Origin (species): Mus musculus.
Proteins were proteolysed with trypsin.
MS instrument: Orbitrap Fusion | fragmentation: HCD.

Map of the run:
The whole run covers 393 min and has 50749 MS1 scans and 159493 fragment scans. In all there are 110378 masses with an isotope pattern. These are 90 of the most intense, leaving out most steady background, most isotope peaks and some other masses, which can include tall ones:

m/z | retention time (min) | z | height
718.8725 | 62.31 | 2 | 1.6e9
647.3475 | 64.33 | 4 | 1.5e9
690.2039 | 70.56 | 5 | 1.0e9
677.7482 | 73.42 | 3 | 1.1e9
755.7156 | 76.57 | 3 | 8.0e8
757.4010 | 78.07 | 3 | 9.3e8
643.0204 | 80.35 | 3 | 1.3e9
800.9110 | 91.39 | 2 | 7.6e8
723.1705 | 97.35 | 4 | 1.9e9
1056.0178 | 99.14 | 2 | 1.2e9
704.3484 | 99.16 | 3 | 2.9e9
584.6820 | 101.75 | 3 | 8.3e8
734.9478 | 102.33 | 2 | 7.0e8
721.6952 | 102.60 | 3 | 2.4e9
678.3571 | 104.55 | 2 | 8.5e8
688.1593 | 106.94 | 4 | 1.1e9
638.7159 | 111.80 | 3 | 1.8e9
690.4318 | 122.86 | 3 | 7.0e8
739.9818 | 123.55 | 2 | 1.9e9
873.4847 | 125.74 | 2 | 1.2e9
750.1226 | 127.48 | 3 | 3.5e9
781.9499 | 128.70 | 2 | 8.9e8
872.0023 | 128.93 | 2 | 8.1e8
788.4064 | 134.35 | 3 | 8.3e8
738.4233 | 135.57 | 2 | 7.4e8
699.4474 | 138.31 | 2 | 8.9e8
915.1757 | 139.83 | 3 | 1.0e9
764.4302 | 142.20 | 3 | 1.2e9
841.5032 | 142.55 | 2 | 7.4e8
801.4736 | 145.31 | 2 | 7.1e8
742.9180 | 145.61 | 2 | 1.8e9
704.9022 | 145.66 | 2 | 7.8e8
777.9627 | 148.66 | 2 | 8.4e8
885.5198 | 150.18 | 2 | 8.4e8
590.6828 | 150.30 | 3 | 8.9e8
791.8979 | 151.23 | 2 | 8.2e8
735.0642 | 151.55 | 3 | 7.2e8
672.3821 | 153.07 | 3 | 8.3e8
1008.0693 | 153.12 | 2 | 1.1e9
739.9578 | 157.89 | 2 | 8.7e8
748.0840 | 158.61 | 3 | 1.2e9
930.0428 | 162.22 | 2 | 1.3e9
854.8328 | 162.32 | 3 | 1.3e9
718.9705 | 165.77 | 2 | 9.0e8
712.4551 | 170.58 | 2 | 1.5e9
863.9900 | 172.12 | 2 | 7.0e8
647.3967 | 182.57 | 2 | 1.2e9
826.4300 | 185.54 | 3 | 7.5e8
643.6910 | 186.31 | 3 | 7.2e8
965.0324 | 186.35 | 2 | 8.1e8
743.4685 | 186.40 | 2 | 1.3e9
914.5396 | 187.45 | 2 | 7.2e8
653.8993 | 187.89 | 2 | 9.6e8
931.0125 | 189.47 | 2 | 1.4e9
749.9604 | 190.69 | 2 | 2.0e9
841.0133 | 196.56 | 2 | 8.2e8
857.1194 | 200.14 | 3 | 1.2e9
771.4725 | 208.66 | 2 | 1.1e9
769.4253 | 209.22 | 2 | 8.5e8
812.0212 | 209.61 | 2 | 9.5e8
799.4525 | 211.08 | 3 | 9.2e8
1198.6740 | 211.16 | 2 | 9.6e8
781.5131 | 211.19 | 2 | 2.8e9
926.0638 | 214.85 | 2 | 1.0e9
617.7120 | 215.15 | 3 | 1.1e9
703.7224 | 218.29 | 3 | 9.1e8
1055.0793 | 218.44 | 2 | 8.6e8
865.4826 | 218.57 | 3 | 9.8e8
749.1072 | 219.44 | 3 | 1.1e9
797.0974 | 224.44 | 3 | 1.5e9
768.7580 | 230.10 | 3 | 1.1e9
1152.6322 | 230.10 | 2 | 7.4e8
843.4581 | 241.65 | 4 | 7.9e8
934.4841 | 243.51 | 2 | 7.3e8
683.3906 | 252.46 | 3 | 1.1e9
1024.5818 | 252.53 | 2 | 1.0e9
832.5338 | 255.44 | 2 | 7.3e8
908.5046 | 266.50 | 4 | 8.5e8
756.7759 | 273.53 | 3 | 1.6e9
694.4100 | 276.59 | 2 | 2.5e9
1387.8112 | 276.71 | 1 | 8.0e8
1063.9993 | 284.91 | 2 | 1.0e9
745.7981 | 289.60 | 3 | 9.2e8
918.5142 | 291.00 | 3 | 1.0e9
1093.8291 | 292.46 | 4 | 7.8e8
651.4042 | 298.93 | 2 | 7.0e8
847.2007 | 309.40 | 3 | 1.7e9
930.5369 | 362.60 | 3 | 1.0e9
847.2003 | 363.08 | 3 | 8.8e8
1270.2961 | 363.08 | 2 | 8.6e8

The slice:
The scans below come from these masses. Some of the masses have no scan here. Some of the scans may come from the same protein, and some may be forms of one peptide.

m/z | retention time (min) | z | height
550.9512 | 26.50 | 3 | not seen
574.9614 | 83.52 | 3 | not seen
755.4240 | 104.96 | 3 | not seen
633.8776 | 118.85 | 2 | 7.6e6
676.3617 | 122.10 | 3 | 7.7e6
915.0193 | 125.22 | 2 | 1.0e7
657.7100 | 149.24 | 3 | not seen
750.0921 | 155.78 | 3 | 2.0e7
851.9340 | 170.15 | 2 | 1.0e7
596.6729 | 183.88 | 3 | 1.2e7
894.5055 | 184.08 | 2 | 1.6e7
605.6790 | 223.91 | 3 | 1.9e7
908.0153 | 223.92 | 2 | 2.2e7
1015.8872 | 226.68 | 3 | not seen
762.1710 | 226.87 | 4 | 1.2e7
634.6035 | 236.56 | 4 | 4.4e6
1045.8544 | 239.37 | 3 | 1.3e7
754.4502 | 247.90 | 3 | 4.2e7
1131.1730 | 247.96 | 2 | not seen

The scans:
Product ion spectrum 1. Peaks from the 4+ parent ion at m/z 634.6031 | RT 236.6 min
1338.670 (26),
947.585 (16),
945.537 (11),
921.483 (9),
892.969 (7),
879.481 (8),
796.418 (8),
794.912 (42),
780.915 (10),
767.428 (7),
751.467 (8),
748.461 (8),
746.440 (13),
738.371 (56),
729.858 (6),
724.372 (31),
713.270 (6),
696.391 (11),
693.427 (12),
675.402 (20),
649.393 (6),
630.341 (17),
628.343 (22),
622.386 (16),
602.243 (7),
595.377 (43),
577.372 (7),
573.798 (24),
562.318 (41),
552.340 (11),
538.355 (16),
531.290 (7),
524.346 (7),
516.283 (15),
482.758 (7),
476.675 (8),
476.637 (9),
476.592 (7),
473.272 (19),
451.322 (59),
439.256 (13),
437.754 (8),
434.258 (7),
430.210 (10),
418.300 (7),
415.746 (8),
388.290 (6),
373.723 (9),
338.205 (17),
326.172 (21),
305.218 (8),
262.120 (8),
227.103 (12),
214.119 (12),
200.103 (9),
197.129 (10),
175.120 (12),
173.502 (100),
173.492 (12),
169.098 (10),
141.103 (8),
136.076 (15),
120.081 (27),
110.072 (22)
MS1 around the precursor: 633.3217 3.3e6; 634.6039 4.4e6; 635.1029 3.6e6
Candidate sequences:
* (tmtpro)-EQLAQAMFDHIPVGVGSK(tmtpro) (0.99)
Fragment ions: 451.32 is y1 | 738.37 is b10^2+ | 595.38 is y3 | 794.91 is b11^2+ | 562.32 is b2 | 120.08 is imm F | 1338.67 is b9 | 110.07 is imm H | 675.40 is b3 | 538.36 is y2 | 947.59 is y7 | 746.44 is b4 | 214.12 is internal GVG | 945.54 is b6 | 197.13 is internal PV | 921.48 is b14^2+ | 200.10 is internal AQ | 751.47 is y5 | 305.22 is cleaved tag | 892.97 is b13^2+ | 434.26 is b1 | 729.86 is b10-NH3^2+

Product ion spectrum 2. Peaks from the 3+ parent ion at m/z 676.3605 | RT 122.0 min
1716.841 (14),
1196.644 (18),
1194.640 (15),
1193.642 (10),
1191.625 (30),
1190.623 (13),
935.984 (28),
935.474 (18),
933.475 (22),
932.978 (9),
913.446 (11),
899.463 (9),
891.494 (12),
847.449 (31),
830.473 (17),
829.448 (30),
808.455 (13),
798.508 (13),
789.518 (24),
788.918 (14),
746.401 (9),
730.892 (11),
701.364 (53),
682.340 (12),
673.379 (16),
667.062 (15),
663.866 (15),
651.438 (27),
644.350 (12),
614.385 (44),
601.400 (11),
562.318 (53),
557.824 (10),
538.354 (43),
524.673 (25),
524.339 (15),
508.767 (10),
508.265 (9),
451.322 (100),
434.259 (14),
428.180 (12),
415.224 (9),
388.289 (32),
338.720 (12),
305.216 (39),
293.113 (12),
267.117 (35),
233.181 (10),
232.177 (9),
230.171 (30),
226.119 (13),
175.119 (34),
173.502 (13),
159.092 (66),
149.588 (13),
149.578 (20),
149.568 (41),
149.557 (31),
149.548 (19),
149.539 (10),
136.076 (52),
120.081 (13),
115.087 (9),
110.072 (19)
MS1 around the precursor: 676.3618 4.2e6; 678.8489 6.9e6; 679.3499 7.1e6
Candidate sequences:
* (tmtpro)-FDDK(tmtpro)PDYSYLR (0.99)
Fragment ions: 701.36 is y5 | 136.08 is imm Y | 305.22 is cleaved tag | 175.12 is y1 | 673.38 is y8^2+ | 663.87 is b6^2+ | 788.92 is b8^2+ | 120.08 is imm F | 682.34 is b3 | 913.45 is y7 | 730.89 is y9^2+ | 557.82 is b4^2+

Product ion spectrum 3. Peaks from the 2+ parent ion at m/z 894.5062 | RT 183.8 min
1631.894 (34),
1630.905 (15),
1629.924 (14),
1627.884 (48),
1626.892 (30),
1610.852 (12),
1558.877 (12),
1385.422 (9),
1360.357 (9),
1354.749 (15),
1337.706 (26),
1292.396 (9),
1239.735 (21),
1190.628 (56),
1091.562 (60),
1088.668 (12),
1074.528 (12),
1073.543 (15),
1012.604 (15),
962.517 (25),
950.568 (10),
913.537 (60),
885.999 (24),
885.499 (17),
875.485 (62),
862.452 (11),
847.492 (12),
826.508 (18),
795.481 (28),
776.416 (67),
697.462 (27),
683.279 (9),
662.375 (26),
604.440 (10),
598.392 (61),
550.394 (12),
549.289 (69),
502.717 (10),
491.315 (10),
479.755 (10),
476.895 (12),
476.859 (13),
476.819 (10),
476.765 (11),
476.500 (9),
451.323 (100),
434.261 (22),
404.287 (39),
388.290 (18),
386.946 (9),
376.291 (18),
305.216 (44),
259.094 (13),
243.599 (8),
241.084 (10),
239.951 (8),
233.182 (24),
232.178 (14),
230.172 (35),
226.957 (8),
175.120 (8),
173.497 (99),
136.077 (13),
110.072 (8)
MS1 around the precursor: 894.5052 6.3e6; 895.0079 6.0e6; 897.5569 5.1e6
Candidate sequences:
* (tmtpro)-EDLNVSEVFK(tmtpro) (0.99)
Fragment ions: 451.32 is y1 | 549.29 is b2 | 776.42 is b4 | 875.49 is b5 | 598.39 is y2 | 1091.56 is b7 | 913.54 is y5 | 1190.63 is b8 | 305.22 is cleaved tag | 697.46 is y3 | 662.38 is b3 | 1337.71 is b9 | 962.52 is b6 | 886.00 is precursor-NH3^2+ | 434.26 is b1 | 1239.74 is y8 | 826.51 is y4 | 885.50 is precursor-H2O^2+ | 1012.60 is y6 | 1073.54 is b7-H2O | 847.49 is a5 | 1074.53 is b7-NH3

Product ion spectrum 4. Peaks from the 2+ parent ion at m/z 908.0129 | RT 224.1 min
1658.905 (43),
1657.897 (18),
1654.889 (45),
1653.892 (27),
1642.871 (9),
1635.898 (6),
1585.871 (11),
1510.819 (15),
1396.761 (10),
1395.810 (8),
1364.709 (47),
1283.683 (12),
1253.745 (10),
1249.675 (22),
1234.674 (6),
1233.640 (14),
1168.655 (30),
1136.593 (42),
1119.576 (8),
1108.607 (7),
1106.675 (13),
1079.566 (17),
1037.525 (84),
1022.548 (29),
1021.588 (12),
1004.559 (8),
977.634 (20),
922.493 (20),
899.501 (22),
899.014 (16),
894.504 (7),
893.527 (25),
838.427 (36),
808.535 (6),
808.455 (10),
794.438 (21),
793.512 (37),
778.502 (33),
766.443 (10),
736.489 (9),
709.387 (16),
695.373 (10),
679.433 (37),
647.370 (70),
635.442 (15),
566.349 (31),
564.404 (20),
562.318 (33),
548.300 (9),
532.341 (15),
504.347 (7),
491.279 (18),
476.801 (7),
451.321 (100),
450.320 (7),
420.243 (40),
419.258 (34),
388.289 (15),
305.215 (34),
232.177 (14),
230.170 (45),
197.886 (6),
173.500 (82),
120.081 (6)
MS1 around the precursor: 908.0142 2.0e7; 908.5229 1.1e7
Candidate sequences:
* (tmtpro)-NLDFQDVLDK(tmtpro) (0.99)
Fragment ions: 451.32 is y1 | 1037.53 is b6 | 647.37 is b3 | 1364.71 is b9 | 1136.59 is b7 | 679.43 is y3 | 419.26 is b1 | 305.22 is cleaved tag | 778.50 is y4 | 566.35 is y2 | 1168.66 is y7 | 893.53 is y5 | 1249.68 is b8 | 899.50 is precursor-NH3^2+ | 794.44 is b4 | 922.49 is b5 | 899.01 is precursor-H2O^2+ | 532.34 is b2 | 1283.68 is y8 | 1021.59 is y6 | 1396.76 is y9 | 766.44 is a4 | 1004.56 is y6-NH3 | 1119.58 is b7-NH3 | 504.35 is a2 | 894.50 is a5 | 120.08 is imm F
Further peaks fit a co-eluting peptide: (tmtpro)-DAAFEALGTALK(tmtpro), 2+, precursor 908.02. Ions: 491.28 is b2 | 562.32 is b3 | 564.40 is y2 | 635.44 is y3 | 709.39 is b4 | 736.49 is y4 | 793.51 is y5 | 838.43 is b5 | 977.63 is y7 | 1022.55 is b7 | 1079.57 is b8 | 1106.68 is y8 | 1253.75 is y9

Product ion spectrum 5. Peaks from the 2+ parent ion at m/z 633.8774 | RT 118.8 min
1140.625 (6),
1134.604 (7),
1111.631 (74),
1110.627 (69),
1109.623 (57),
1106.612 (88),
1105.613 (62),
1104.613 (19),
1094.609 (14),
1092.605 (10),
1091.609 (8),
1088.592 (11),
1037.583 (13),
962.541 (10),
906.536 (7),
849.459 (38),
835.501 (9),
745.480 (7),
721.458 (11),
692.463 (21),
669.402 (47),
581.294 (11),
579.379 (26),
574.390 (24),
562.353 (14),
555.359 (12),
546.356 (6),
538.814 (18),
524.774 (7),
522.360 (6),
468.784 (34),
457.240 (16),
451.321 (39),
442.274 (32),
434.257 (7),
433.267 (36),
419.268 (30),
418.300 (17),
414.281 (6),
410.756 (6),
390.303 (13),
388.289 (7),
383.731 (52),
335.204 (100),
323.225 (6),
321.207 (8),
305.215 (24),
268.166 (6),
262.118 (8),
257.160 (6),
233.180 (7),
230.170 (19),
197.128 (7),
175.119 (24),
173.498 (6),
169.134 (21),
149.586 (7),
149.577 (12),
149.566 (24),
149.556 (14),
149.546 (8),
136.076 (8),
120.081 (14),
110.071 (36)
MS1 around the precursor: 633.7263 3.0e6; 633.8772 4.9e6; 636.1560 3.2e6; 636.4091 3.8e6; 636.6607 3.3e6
Candidate sequences:
* (tmtpro)-IGVFNASVR (0.90)
Fragment ions: 849.46 is y8 | 574.39 is b3 | 305.22 is cleaved tag | 175.12 is y1 | 418.30 is b1 | 120.08 is imm F | 390.30 is a1 | 721.46 is b4 | 835.50 is b5 | 906.54 is b6 | 257.16 is y2-NH3

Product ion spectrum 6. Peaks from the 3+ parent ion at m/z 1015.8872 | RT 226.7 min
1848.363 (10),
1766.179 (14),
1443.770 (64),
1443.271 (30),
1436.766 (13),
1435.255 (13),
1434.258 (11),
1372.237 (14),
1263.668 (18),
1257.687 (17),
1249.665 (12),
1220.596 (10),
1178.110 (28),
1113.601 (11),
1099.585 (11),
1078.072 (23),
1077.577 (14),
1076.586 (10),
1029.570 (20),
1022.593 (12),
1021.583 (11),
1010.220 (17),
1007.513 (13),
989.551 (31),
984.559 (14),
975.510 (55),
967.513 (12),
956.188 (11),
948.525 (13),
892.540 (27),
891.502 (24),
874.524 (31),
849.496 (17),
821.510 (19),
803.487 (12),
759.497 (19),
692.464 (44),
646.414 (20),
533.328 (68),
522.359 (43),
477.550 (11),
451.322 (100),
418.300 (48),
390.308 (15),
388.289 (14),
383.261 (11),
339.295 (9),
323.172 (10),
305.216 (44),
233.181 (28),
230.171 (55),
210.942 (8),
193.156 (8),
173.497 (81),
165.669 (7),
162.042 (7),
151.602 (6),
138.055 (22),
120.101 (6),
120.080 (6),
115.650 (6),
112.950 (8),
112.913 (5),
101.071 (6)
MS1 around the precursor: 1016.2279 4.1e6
Candidate sequences:
* (tmtpro)-IDLLDDSC(cam)IK(tmtpro)NEEAEGLAK(tmtpro) (0.99)
Fragment ions: 451.32 is y1 | 533.33 is b2 | 418.30 is b1 | 692.46 is y4 | 305.22 is cleaved tag | 522.36 is y2 | 874.52 is b5 | 989.55 is b6 | 892.54 is y6 | 891.50 is b10^2+ | 1078.07 is y14-NH3^2+ | 646.41 is b3 | 821.51 is y5 | 759.50 is b4 | 1010.22 is precursor-NH3^3+ | 390.31 is a1 | 1077.58 is b13^2+ | 948.53 is b11^2+ | 1022.59 is y7 M+1 | 1021.58 is y7 | 1076.59 is b7

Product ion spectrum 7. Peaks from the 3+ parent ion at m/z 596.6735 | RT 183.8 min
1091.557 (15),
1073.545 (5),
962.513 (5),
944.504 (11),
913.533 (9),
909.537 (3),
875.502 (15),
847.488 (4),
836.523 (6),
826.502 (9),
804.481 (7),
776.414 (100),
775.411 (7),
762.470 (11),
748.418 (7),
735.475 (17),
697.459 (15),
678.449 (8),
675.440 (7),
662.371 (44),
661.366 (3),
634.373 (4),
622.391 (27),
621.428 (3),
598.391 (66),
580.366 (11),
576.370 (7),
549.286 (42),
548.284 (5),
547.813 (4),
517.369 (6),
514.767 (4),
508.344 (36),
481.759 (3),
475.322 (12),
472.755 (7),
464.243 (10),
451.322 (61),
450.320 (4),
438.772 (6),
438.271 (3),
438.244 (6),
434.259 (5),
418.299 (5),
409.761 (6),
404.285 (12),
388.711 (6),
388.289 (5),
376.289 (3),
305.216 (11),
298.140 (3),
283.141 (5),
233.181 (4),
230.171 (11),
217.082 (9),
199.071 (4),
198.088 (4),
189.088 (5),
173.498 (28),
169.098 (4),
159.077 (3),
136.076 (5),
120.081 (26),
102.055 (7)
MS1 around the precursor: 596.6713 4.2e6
Same neutral mass as scan 3, at another charge and at about the same time. Shared peaks include scan 3's b4, b6, b7, y1, y2, y3, y4 and y5.
Candidate sequences:
* (tmtpro)-EDLNVSEVFK(tmtpro) (0.99)
Fragment ions: 776.41 is b4 | 598.39 is y2 | 451.32 is y1 | 662.37 is b3 | 549.29 is b2 | 120.08 is imm F | 1091.56 is b7 | 697.46 is y3 | 305.22 is cleaved tag | 944.50 is b6-H2O | 826.50 is y4 | 217.08 is internal SE | 913.53 is y5 | 748.42 is a4 | 102.06 is imm E | 962.51 is b6 | 189.09 is internal SE-CO | 1073.55 is b7-H2O | 434.26 is b1 | 199.07 is internal SE-H2O | 634.37 is a3
Further peaks fit a co-eluting peptide: (tmtpro)-VAFITGGGTGLGK(tmtpro), 3+, precursor 596.03. Ions: 475.32 is b2 | 508.34 is y2 | 621.43 is y3 | 622.39 is b3 | 678.45 is y4 | 735.48 is b4 | 836.52 is b5

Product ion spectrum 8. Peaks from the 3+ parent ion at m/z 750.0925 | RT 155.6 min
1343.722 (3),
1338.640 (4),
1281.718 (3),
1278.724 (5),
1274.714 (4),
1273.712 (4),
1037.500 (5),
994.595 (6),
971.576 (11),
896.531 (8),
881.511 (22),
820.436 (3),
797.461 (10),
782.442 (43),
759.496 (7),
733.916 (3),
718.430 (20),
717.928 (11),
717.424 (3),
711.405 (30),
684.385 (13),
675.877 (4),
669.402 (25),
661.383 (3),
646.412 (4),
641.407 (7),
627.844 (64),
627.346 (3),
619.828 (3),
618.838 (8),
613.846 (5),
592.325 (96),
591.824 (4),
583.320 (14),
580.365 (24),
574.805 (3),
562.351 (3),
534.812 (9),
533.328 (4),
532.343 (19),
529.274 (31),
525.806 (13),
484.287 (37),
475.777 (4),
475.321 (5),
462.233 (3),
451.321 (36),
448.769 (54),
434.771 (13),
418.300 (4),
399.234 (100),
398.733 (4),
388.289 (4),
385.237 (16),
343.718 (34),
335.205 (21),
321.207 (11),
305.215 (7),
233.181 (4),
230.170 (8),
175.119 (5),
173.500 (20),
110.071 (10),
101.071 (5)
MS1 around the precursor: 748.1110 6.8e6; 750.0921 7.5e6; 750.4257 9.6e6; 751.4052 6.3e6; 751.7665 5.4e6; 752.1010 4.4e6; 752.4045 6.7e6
Candidate sequences:
* (tmtpro)-GLGHQVATDALVAMEK(tmtpro) (0.98)
Fragment ions: 399.23 is b5^2+ | 592.33 is b9^2+ | 627.84 is b10^2+ | 448.77 is b6^2+ | 782.44 is y4 | 484.29 is b7^2+ | 451.32 is y1 | 711.41 is y3 | 669.40 is b4 | 580.37 is y2 | 881.51 is y5 | 335.21 is b4^2+ | 532.34 is b3 | 583.32 is b9-H2O^2+ | 525.81 is b8-H2O^2+ | 684.39 is b11^2+ | 797.46 is b5 | 110.07 is imm H | 534.81 is b8^2+ | 896.53 is b6 | 618.84 is b10-H2O^2+ | 641.41 is a4 | 305.22 is cleaved tag | 994.60 is y6 | 475.32 is b2 | 101.07 is imm Q | 675.88 is b11-NH3^2+ | 475.78 is b7-NH3^2+ | 1281.72 is y9 | 562.35 is y2-H2O | 733.92 is b12^2+

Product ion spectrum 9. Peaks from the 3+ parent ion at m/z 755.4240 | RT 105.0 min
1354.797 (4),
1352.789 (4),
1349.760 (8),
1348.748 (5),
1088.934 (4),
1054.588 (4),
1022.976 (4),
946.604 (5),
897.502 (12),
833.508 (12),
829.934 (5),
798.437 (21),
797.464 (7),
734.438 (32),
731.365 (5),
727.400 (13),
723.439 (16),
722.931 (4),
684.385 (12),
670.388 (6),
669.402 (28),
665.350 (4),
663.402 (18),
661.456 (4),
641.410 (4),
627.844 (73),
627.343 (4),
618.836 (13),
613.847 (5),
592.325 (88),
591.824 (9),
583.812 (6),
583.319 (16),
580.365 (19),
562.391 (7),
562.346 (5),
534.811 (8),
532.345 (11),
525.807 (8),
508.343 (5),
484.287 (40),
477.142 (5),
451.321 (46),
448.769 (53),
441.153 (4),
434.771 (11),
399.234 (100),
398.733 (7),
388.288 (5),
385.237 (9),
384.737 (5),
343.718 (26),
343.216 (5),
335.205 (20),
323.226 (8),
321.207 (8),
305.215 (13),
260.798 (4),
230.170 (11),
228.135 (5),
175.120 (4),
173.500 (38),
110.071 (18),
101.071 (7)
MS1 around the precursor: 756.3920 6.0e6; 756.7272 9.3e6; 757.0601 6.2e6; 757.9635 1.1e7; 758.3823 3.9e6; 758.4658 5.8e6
Relative to scan 8, this peptide measures about 15.99 Da heavier. The peaks in common include scan 8's b6^2+, b7^2+, b8^2+, b9^2+, b10^2+, b11^2+, y1 and y2. Moved by the same mass: scan 8's y3 to 727.40, y4 to 798.44, y5 to 897.50.
Candidate sequences:
* (tmtpro)-GLGHQVATDALVAM(ox)EK(tmtpro) (0.99)
Fragment ions: 399.23 is b5^2+ | 592.33 is b9^2+ | 627.84 is b10^2+ | 448.77 is b6^2+ | 451.32 is y1 | 484.29 is b7^2+ | 734.44 is y4-CH4SO | 669.40 is b4 | 798.44 is y4 | 335.21 is b4^2+ | 580.37 is y2 | 663.40 is y3-CH4SO | 110.07 is imm H | 583.32 is b9-H2O^2+ | 618.84 is b10-H2O^2+ | 305.22 is cleaved tag | 727.40 is y3 | 833.51 is y5-CH4SO | 684.39 is b11^2+ | 897.50 is y5 | 532.35 is b3 | 1349.76 is b11-H2O | 534.81 is b8^2+ | 525.81 is b8-H2O^2+ | 797.46 is b5 | 101.07 is imm Q | 583.81 is b9-NH3^2+ | 228.14 is internal QV | 641.41 is a4

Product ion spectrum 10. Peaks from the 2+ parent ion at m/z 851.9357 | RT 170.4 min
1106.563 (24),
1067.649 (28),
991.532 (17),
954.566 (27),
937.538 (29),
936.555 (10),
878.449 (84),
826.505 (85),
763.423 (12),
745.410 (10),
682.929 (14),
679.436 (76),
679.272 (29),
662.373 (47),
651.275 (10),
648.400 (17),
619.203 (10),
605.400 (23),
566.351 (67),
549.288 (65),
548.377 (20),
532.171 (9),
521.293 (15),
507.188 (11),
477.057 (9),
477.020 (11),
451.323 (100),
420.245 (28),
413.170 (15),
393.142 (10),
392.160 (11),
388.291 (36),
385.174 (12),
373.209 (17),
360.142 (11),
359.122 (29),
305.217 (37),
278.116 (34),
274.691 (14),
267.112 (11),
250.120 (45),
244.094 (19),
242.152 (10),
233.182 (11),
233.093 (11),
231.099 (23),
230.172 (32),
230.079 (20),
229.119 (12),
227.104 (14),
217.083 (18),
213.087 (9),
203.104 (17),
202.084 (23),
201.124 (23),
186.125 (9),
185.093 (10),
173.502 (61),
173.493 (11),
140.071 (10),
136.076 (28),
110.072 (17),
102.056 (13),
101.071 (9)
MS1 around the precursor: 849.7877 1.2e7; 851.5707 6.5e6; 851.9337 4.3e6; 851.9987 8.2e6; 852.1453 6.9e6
Candidate sequences:
* NYNDELQFLDK(tmtpro) (0.99)
Fragment ions: 451.32 is y1 | 826.51 is y4 | 679.44 is y3 | 566.35 is y2 | 250.12 is a2 | 305.22 is cleaved tag | 278.12 is b2 | 937.54 is y5-NH3 | 359.12 is internal NDE | 136.08 is imm Y | 1067.65 is y6 | 954.57 is y5 | 102.06 is imm E | 392.16 is b3 | 507.19 is b4 | 936.56 is y5-H2O | 393.14 is internal YND | 619.20 is b5-NH3 | 101.07 is imm Q

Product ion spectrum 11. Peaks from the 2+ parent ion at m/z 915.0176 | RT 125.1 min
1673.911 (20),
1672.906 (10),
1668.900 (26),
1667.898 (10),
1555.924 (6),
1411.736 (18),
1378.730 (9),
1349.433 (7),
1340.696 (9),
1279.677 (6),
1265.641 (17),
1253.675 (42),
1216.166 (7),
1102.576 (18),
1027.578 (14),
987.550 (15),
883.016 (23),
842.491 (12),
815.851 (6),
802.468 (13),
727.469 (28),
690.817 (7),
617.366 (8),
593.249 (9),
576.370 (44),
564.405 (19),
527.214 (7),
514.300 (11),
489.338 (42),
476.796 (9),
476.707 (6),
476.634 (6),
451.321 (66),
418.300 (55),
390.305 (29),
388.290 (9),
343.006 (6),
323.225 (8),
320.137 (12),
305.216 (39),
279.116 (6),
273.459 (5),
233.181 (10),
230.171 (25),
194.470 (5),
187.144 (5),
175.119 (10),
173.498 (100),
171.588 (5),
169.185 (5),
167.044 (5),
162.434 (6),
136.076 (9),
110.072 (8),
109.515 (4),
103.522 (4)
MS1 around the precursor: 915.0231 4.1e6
Candidate sequences:
* (tmtpro)-IASPEGQDYLK(tmtpro) (0.99)
Fragment ions: 451.32 is y1 | 418.30 is b1 | 576.37 is b3 | 1253.68 is y8 | 489.34 is b2 | 305.22 is cleaved tag | 390.31 is a1 | 727.47 is y3 | 564.41 is y2 | 1411.74 is y10 | 1102.58 is b8 | 1265.64 is b9 | 987.55 is b7 | 1027.58 is y6 | 802.47 is b5 | 842.49 is y4 | 514.30 is y6^2+ | 136.08 is imm Y | 1340.70 is y9 | 1378.73 is b10 | 527.21 is internal PEGQD

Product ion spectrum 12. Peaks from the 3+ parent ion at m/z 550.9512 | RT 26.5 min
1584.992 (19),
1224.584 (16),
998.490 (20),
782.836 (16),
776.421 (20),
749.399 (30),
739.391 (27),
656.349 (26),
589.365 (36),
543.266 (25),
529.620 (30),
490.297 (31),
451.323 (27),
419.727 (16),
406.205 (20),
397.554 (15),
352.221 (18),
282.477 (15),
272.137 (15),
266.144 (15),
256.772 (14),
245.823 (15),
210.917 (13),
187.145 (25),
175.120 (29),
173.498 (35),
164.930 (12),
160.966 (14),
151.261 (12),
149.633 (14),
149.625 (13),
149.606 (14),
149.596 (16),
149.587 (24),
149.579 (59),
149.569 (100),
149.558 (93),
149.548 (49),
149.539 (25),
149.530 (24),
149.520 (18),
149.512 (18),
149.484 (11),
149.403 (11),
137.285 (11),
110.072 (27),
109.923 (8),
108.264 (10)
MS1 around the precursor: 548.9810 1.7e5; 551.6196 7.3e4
Candidate sequences:
* (tmtpro)-GQVC(cam)VM(ox)IHSGSR (0.99)
Fragment ions: 589.37 is b3 | 490.30 is b2 | 749.40 is b4 | 529.62 is precursor-CH4SO^3+ | 175.12 is y1 | 110.07 is imm H | 739.39 is y7-CH4SO | 656.35 is y6 | 543.27 is y5 | 406.21 is y4 | 998.49 is y9-CH4SO | 272.14 is y5^2+

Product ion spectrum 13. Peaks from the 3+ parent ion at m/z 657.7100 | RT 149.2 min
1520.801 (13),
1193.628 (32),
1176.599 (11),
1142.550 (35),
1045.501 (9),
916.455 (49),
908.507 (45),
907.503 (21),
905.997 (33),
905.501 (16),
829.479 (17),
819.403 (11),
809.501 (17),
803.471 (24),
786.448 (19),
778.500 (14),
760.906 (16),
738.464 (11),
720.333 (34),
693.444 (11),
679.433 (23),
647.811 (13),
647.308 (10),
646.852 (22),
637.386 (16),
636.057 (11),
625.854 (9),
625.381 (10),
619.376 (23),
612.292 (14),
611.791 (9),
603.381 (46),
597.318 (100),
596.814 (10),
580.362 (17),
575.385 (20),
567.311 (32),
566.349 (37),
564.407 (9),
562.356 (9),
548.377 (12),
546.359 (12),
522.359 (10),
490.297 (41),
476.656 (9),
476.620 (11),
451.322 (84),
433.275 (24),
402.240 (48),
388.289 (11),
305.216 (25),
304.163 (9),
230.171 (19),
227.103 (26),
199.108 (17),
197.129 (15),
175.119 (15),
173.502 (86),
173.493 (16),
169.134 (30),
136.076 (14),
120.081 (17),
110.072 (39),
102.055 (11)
Relative to scan 4, the neutral mass is about 156.10 Da heavier. Shared peaks include scan 4's y1, y2, y3 and y4. Shifted by that mass: that scan's b3 to 803.47 (b4 here), b6 to 1193.63 (b7 here), b9 to 1520.80 (b10 here).
Candidate sequences:
* (tmtpro)-RNLDFQDVLDK(tmtpro) (0.99)
Fragment ions: 597.32 is b7^2+ | 451.32 is y1 | 402.24 is b4^2+ | 566.35 is y2 | 1193.63 is b7 | 305.22 is cleaved tag | 803.47 is b4 | 679.43 is y3 | 646.85 is b8^2+ | 786.45 is b4-NH3 | 120.08 is imm F | 760.91 is b10^2+ | 778.50 is y4 | 1520.80 is b10 | 1176.60 is b7-NH3

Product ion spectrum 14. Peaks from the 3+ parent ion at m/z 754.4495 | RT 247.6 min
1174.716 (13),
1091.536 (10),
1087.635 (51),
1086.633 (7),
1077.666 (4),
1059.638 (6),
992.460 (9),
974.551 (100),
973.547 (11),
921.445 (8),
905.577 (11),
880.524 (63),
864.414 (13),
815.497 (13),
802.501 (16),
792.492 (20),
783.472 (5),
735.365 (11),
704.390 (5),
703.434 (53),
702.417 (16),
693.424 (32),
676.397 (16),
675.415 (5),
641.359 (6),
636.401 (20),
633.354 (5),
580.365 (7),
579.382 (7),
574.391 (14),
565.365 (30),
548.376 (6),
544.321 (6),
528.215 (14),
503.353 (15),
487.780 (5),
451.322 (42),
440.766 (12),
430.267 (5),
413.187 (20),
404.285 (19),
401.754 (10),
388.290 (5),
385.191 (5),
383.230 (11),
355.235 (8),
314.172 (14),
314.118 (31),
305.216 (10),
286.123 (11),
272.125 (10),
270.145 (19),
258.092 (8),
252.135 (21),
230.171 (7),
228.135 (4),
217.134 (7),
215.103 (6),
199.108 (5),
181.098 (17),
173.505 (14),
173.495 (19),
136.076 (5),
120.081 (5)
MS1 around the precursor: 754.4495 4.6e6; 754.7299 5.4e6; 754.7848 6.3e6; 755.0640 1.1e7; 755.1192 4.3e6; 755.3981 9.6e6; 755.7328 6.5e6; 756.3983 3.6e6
Candidate sequences:
* (tmtpro)-VVAEVGDIPTALVQNK(tmtpro) (0.99)
Fragment ions: 974.55 is b7 | 703.43 is b4 | 1087.64 is b8 | 451.32 is y1 | 693.42 is y3 | 565.37 is y2 | 252.14 is internal PTA-H2O | 792.49 is y4 | 270.15 is internal PTA | 404.29 is b1 | 181.10 is internal PT-H2O | 676.40 is y3-NH3 | 802.50 is b5 | 503.35 is b2 | 574.39 is b3 | 1174.72 is y8 | 383.23 is internal IPTA | 905.58 is y5 | 305.22 is cleaved tag | 272.13 is internal VGD | 1059.64 is a8 | 675.42 is y3-H2O | 199.11 is internal PT | 228.14 is internal VQ | 1077.67 is y7
Further peaks fit a co-eluting peptide: (tmtpro)-VSPNLPC(cam)VVQEGAMVMAR, 3+, precursor 754.73. Ions: 702.42 is b4 | 735.37 is y7 | 815.50 is b5 | 864.41 is y8 | 1091.54 is y10

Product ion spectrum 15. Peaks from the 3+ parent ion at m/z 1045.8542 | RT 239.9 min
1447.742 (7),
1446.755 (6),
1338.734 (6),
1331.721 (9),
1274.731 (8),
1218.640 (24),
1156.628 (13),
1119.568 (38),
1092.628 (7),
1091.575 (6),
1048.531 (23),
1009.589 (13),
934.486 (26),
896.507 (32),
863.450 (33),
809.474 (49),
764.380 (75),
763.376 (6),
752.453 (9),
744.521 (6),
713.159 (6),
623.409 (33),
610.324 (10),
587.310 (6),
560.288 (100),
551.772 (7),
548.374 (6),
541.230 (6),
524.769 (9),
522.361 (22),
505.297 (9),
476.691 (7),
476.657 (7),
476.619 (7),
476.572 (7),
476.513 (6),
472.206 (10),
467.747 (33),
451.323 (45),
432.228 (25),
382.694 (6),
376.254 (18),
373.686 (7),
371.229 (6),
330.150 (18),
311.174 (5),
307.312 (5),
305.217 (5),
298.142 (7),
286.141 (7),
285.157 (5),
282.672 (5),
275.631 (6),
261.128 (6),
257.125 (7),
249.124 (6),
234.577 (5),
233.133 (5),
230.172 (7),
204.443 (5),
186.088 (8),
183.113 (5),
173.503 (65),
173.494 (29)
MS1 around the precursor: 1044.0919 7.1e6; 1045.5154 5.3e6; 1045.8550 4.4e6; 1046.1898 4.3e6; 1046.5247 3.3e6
Candidate sequences: none found

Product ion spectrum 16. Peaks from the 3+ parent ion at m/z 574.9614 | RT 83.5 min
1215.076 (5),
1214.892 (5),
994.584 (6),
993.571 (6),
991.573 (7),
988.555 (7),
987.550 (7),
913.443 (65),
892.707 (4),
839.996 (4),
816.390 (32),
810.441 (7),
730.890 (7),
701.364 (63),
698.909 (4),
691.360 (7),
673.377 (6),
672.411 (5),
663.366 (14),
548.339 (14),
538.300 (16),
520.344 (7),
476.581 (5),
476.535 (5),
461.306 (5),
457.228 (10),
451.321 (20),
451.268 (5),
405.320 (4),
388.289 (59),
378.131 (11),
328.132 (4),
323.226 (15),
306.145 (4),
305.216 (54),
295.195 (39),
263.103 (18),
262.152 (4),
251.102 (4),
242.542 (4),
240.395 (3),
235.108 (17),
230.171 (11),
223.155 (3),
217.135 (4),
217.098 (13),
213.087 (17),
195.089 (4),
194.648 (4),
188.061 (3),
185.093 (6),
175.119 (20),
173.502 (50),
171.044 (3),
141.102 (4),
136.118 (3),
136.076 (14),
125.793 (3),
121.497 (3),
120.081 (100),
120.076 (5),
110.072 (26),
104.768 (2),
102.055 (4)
Against scan 2, this peptide measures about 304.20 Da lighter. The peaks in common include that scan's y1, y5, y7, y8^2+ and y9^2+.
Candidate sequences:
* FDDK(tmtpro)PDYSYLR (0.99)
Fragment ions: 120.08 is imm F | 913.44 is y7 | 701.36 is y5 | 305.22 is cleaved tag | 816.39 is y6 | 175.12 is y1 | 263.10 is b2 | 235.11 is a2 | 213.09 is internal PD | 538.30 is y4 | 663.37 is internal DDK(tmtpro) | 136.08 is imm Y | 548.34 is internal DK(tmtpro) | 378.13 is b3 | 457.23 is y7^2+ | 730.89 is y9^2+ | 810.44 is b4 | 520.34 is internal DK(tmtpro)-CO | 185.09 is internal PD-CO | 673.38 is y8^2+ | 451.27 is y3 | 251.10 is internal YS

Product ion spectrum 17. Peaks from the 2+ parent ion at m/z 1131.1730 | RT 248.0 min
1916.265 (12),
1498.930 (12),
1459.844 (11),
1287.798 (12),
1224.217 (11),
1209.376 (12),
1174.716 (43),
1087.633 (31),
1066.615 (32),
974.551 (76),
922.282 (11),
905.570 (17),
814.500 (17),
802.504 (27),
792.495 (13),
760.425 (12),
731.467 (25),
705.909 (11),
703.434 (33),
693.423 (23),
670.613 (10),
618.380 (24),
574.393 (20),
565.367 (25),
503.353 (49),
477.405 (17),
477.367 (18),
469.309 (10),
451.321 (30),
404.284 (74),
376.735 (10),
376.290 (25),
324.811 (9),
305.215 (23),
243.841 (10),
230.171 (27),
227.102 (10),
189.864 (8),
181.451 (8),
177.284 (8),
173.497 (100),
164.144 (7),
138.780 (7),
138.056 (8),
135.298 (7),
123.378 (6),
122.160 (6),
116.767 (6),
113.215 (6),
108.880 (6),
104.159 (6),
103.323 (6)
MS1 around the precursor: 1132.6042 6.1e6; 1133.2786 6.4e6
Same neutral mass as scan 14, in a different charge state and at about the same time. The peaks in common include that scan's b7, b8, y1, y2, y3, y4, y5 and y8.
Candidate sequences:
* (tmtpro)-VVAEVGDIPTALVQNK(tmtpro) (0.99)
Fragment ions: 974.55 is b7 | 404.28 is b1 | 503.35 is b2 | 1174.72 is y8 | 703.43 is b4 | 1087.63 is b8 | 451.32 is y1 | 802.50 is b5 | 376.29 is a1 | 565.37 is y2 | 693.42 is y3 | 305.22 is cleaved tag | 574.39 is b3 | 905.57 is y5 | 792.50 is y4 | 1287.80 is y9 | 1459.84 is y11

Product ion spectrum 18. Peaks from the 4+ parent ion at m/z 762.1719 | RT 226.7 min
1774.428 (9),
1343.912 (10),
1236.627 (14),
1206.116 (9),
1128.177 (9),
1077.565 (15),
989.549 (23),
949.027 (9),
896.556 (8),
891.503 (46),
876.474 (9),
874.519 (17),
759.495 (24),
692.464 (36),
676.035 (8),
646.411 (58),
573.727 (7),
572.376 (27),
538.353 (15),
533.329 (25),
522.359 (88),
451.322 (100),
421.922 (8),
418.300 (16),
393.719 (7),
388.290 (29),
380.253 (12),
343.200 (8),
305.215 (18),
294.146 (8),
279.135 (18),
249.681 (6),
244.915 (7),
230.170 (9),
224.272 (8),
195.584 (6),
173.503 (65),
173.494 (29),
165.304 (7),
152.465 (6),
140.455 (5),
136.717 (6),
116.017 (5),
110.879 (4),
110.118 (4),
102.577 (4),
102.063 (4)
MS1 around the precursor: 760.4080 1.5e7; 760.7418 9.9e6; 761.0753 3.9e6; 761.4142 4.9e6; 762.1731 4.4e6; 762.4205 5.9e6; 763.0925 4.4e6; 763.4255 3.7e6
Same neutral mass as scan 6, in a different charge state and at about the same time. Shared peaks include that scan's b4, b5, b6, b10^2+, b13^2+, y1, y2 and y4.
Candidate sequences:
* (tmtpro)-IDLLDDSC(cam)IK(tmtpro)NEEAEGLAK(tmtpro) (0.99)
Fragment ions: 451.32 is y1 | 522.36 is y2 | 646.41 is b3 | 891.50 is b10^2+ | 692.46 is y4 | 533.33 is b2 | 759.50 is b4 | 989.55 is b6 | 305.22 is cleaved tag | 874.52 is b5 | 418.30 is b1 | 1077.57 is b13^2+ | 1236.63 is b8 | 1206.12 is b16^2+

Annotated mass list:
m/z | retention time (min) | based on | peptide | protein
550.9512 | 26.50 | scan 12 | (tmtpro)-GQVC(cam)VM(ox)IHSGSR | Rtcb
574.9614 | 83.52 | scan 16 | FDDK(tmtpro)PDYSYLR | Csnk1d (or a close relative)
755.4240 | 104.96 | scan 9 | (tmtpro)-GLGHQVATDALVAM(ox)EK(tmtpro) | Rtcb
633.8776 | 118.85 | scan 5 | (tmtpro)-IGVFNASVR | Rab23
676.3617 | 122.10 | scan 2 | (tmtpro)-FDDK(tmtpro)PDYSYLR | Csnk1d (or a close relative)
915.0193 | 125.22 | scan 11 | (tmtpro)-IASPEGQDYLK(tmtpro) | Rtcb
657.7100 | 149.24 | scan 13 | (tmtpro)-RNLDFQDVLDK(tmtpro) | Rtcb
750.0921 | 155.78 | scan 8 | (tmtpro)-GLGHQVATDALVAMEK(tmtpro) | Rtcb
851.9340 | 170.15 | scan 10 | NYNDELQFLDK(tmtpro) | Rtcb
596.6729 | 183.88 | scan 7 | (tmtpro)-EDLNVSEVFK(tmtpro) | Rab23
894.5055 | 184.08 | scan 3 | (tmtpro)-EDLNVSEVFK(tmtpro) | Rab23
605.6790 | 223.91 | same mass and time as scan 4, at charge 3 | (tmtpro)-NLDFQDVLDK(tmtpro) | Rtcb
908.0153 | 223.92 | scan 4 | (tmtpro)-NLDFQDVLDK(tmtpro) | Rtcb
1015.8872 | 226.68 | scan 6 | (tmtpro)-IDLLDDSC(cam)IK(tmtpro)NEEAEGLAK(tmtpro) | Rab23
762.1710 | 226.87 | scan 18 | (tmtpro)-IDLLDDSC(cam)IK(tmtpro)NEEAEGLAK(tmtpro) | Rab23
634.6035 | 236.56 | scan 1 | (tmtpro)-EQLAQAMFDHIPVGVGSK(tmtpro) | Rtcb
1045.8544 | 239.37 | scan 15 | unlabelled | -
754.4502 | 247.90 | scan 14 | (tmtpro)-VVAEVGDIPTALVQNK(tmtpro) | Rab23
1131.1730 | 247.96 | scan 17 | (tmtpro)-VVAEVGDIPTALVQNK(tmtpro) | Rab23

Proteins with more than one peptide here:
- Scans 1, 4, 8, 9, 10, 11, 12 and 13: 7 peptides of RNA-splicing ligase RtcB homolog (Rtcb, Q99LF4). These scans cover residues 4-14, 141-158, 252-279, 298-308 and 441-451 of its 505 residues.
- Scans 3, 5, 6, 7, 14, 17 and 18: 4 peptides of Ras-related protein Rab-23 (Rab23, Q9D4I9). These scans cover residues 107-141, 154-163 and 191-199 of its 237 residues.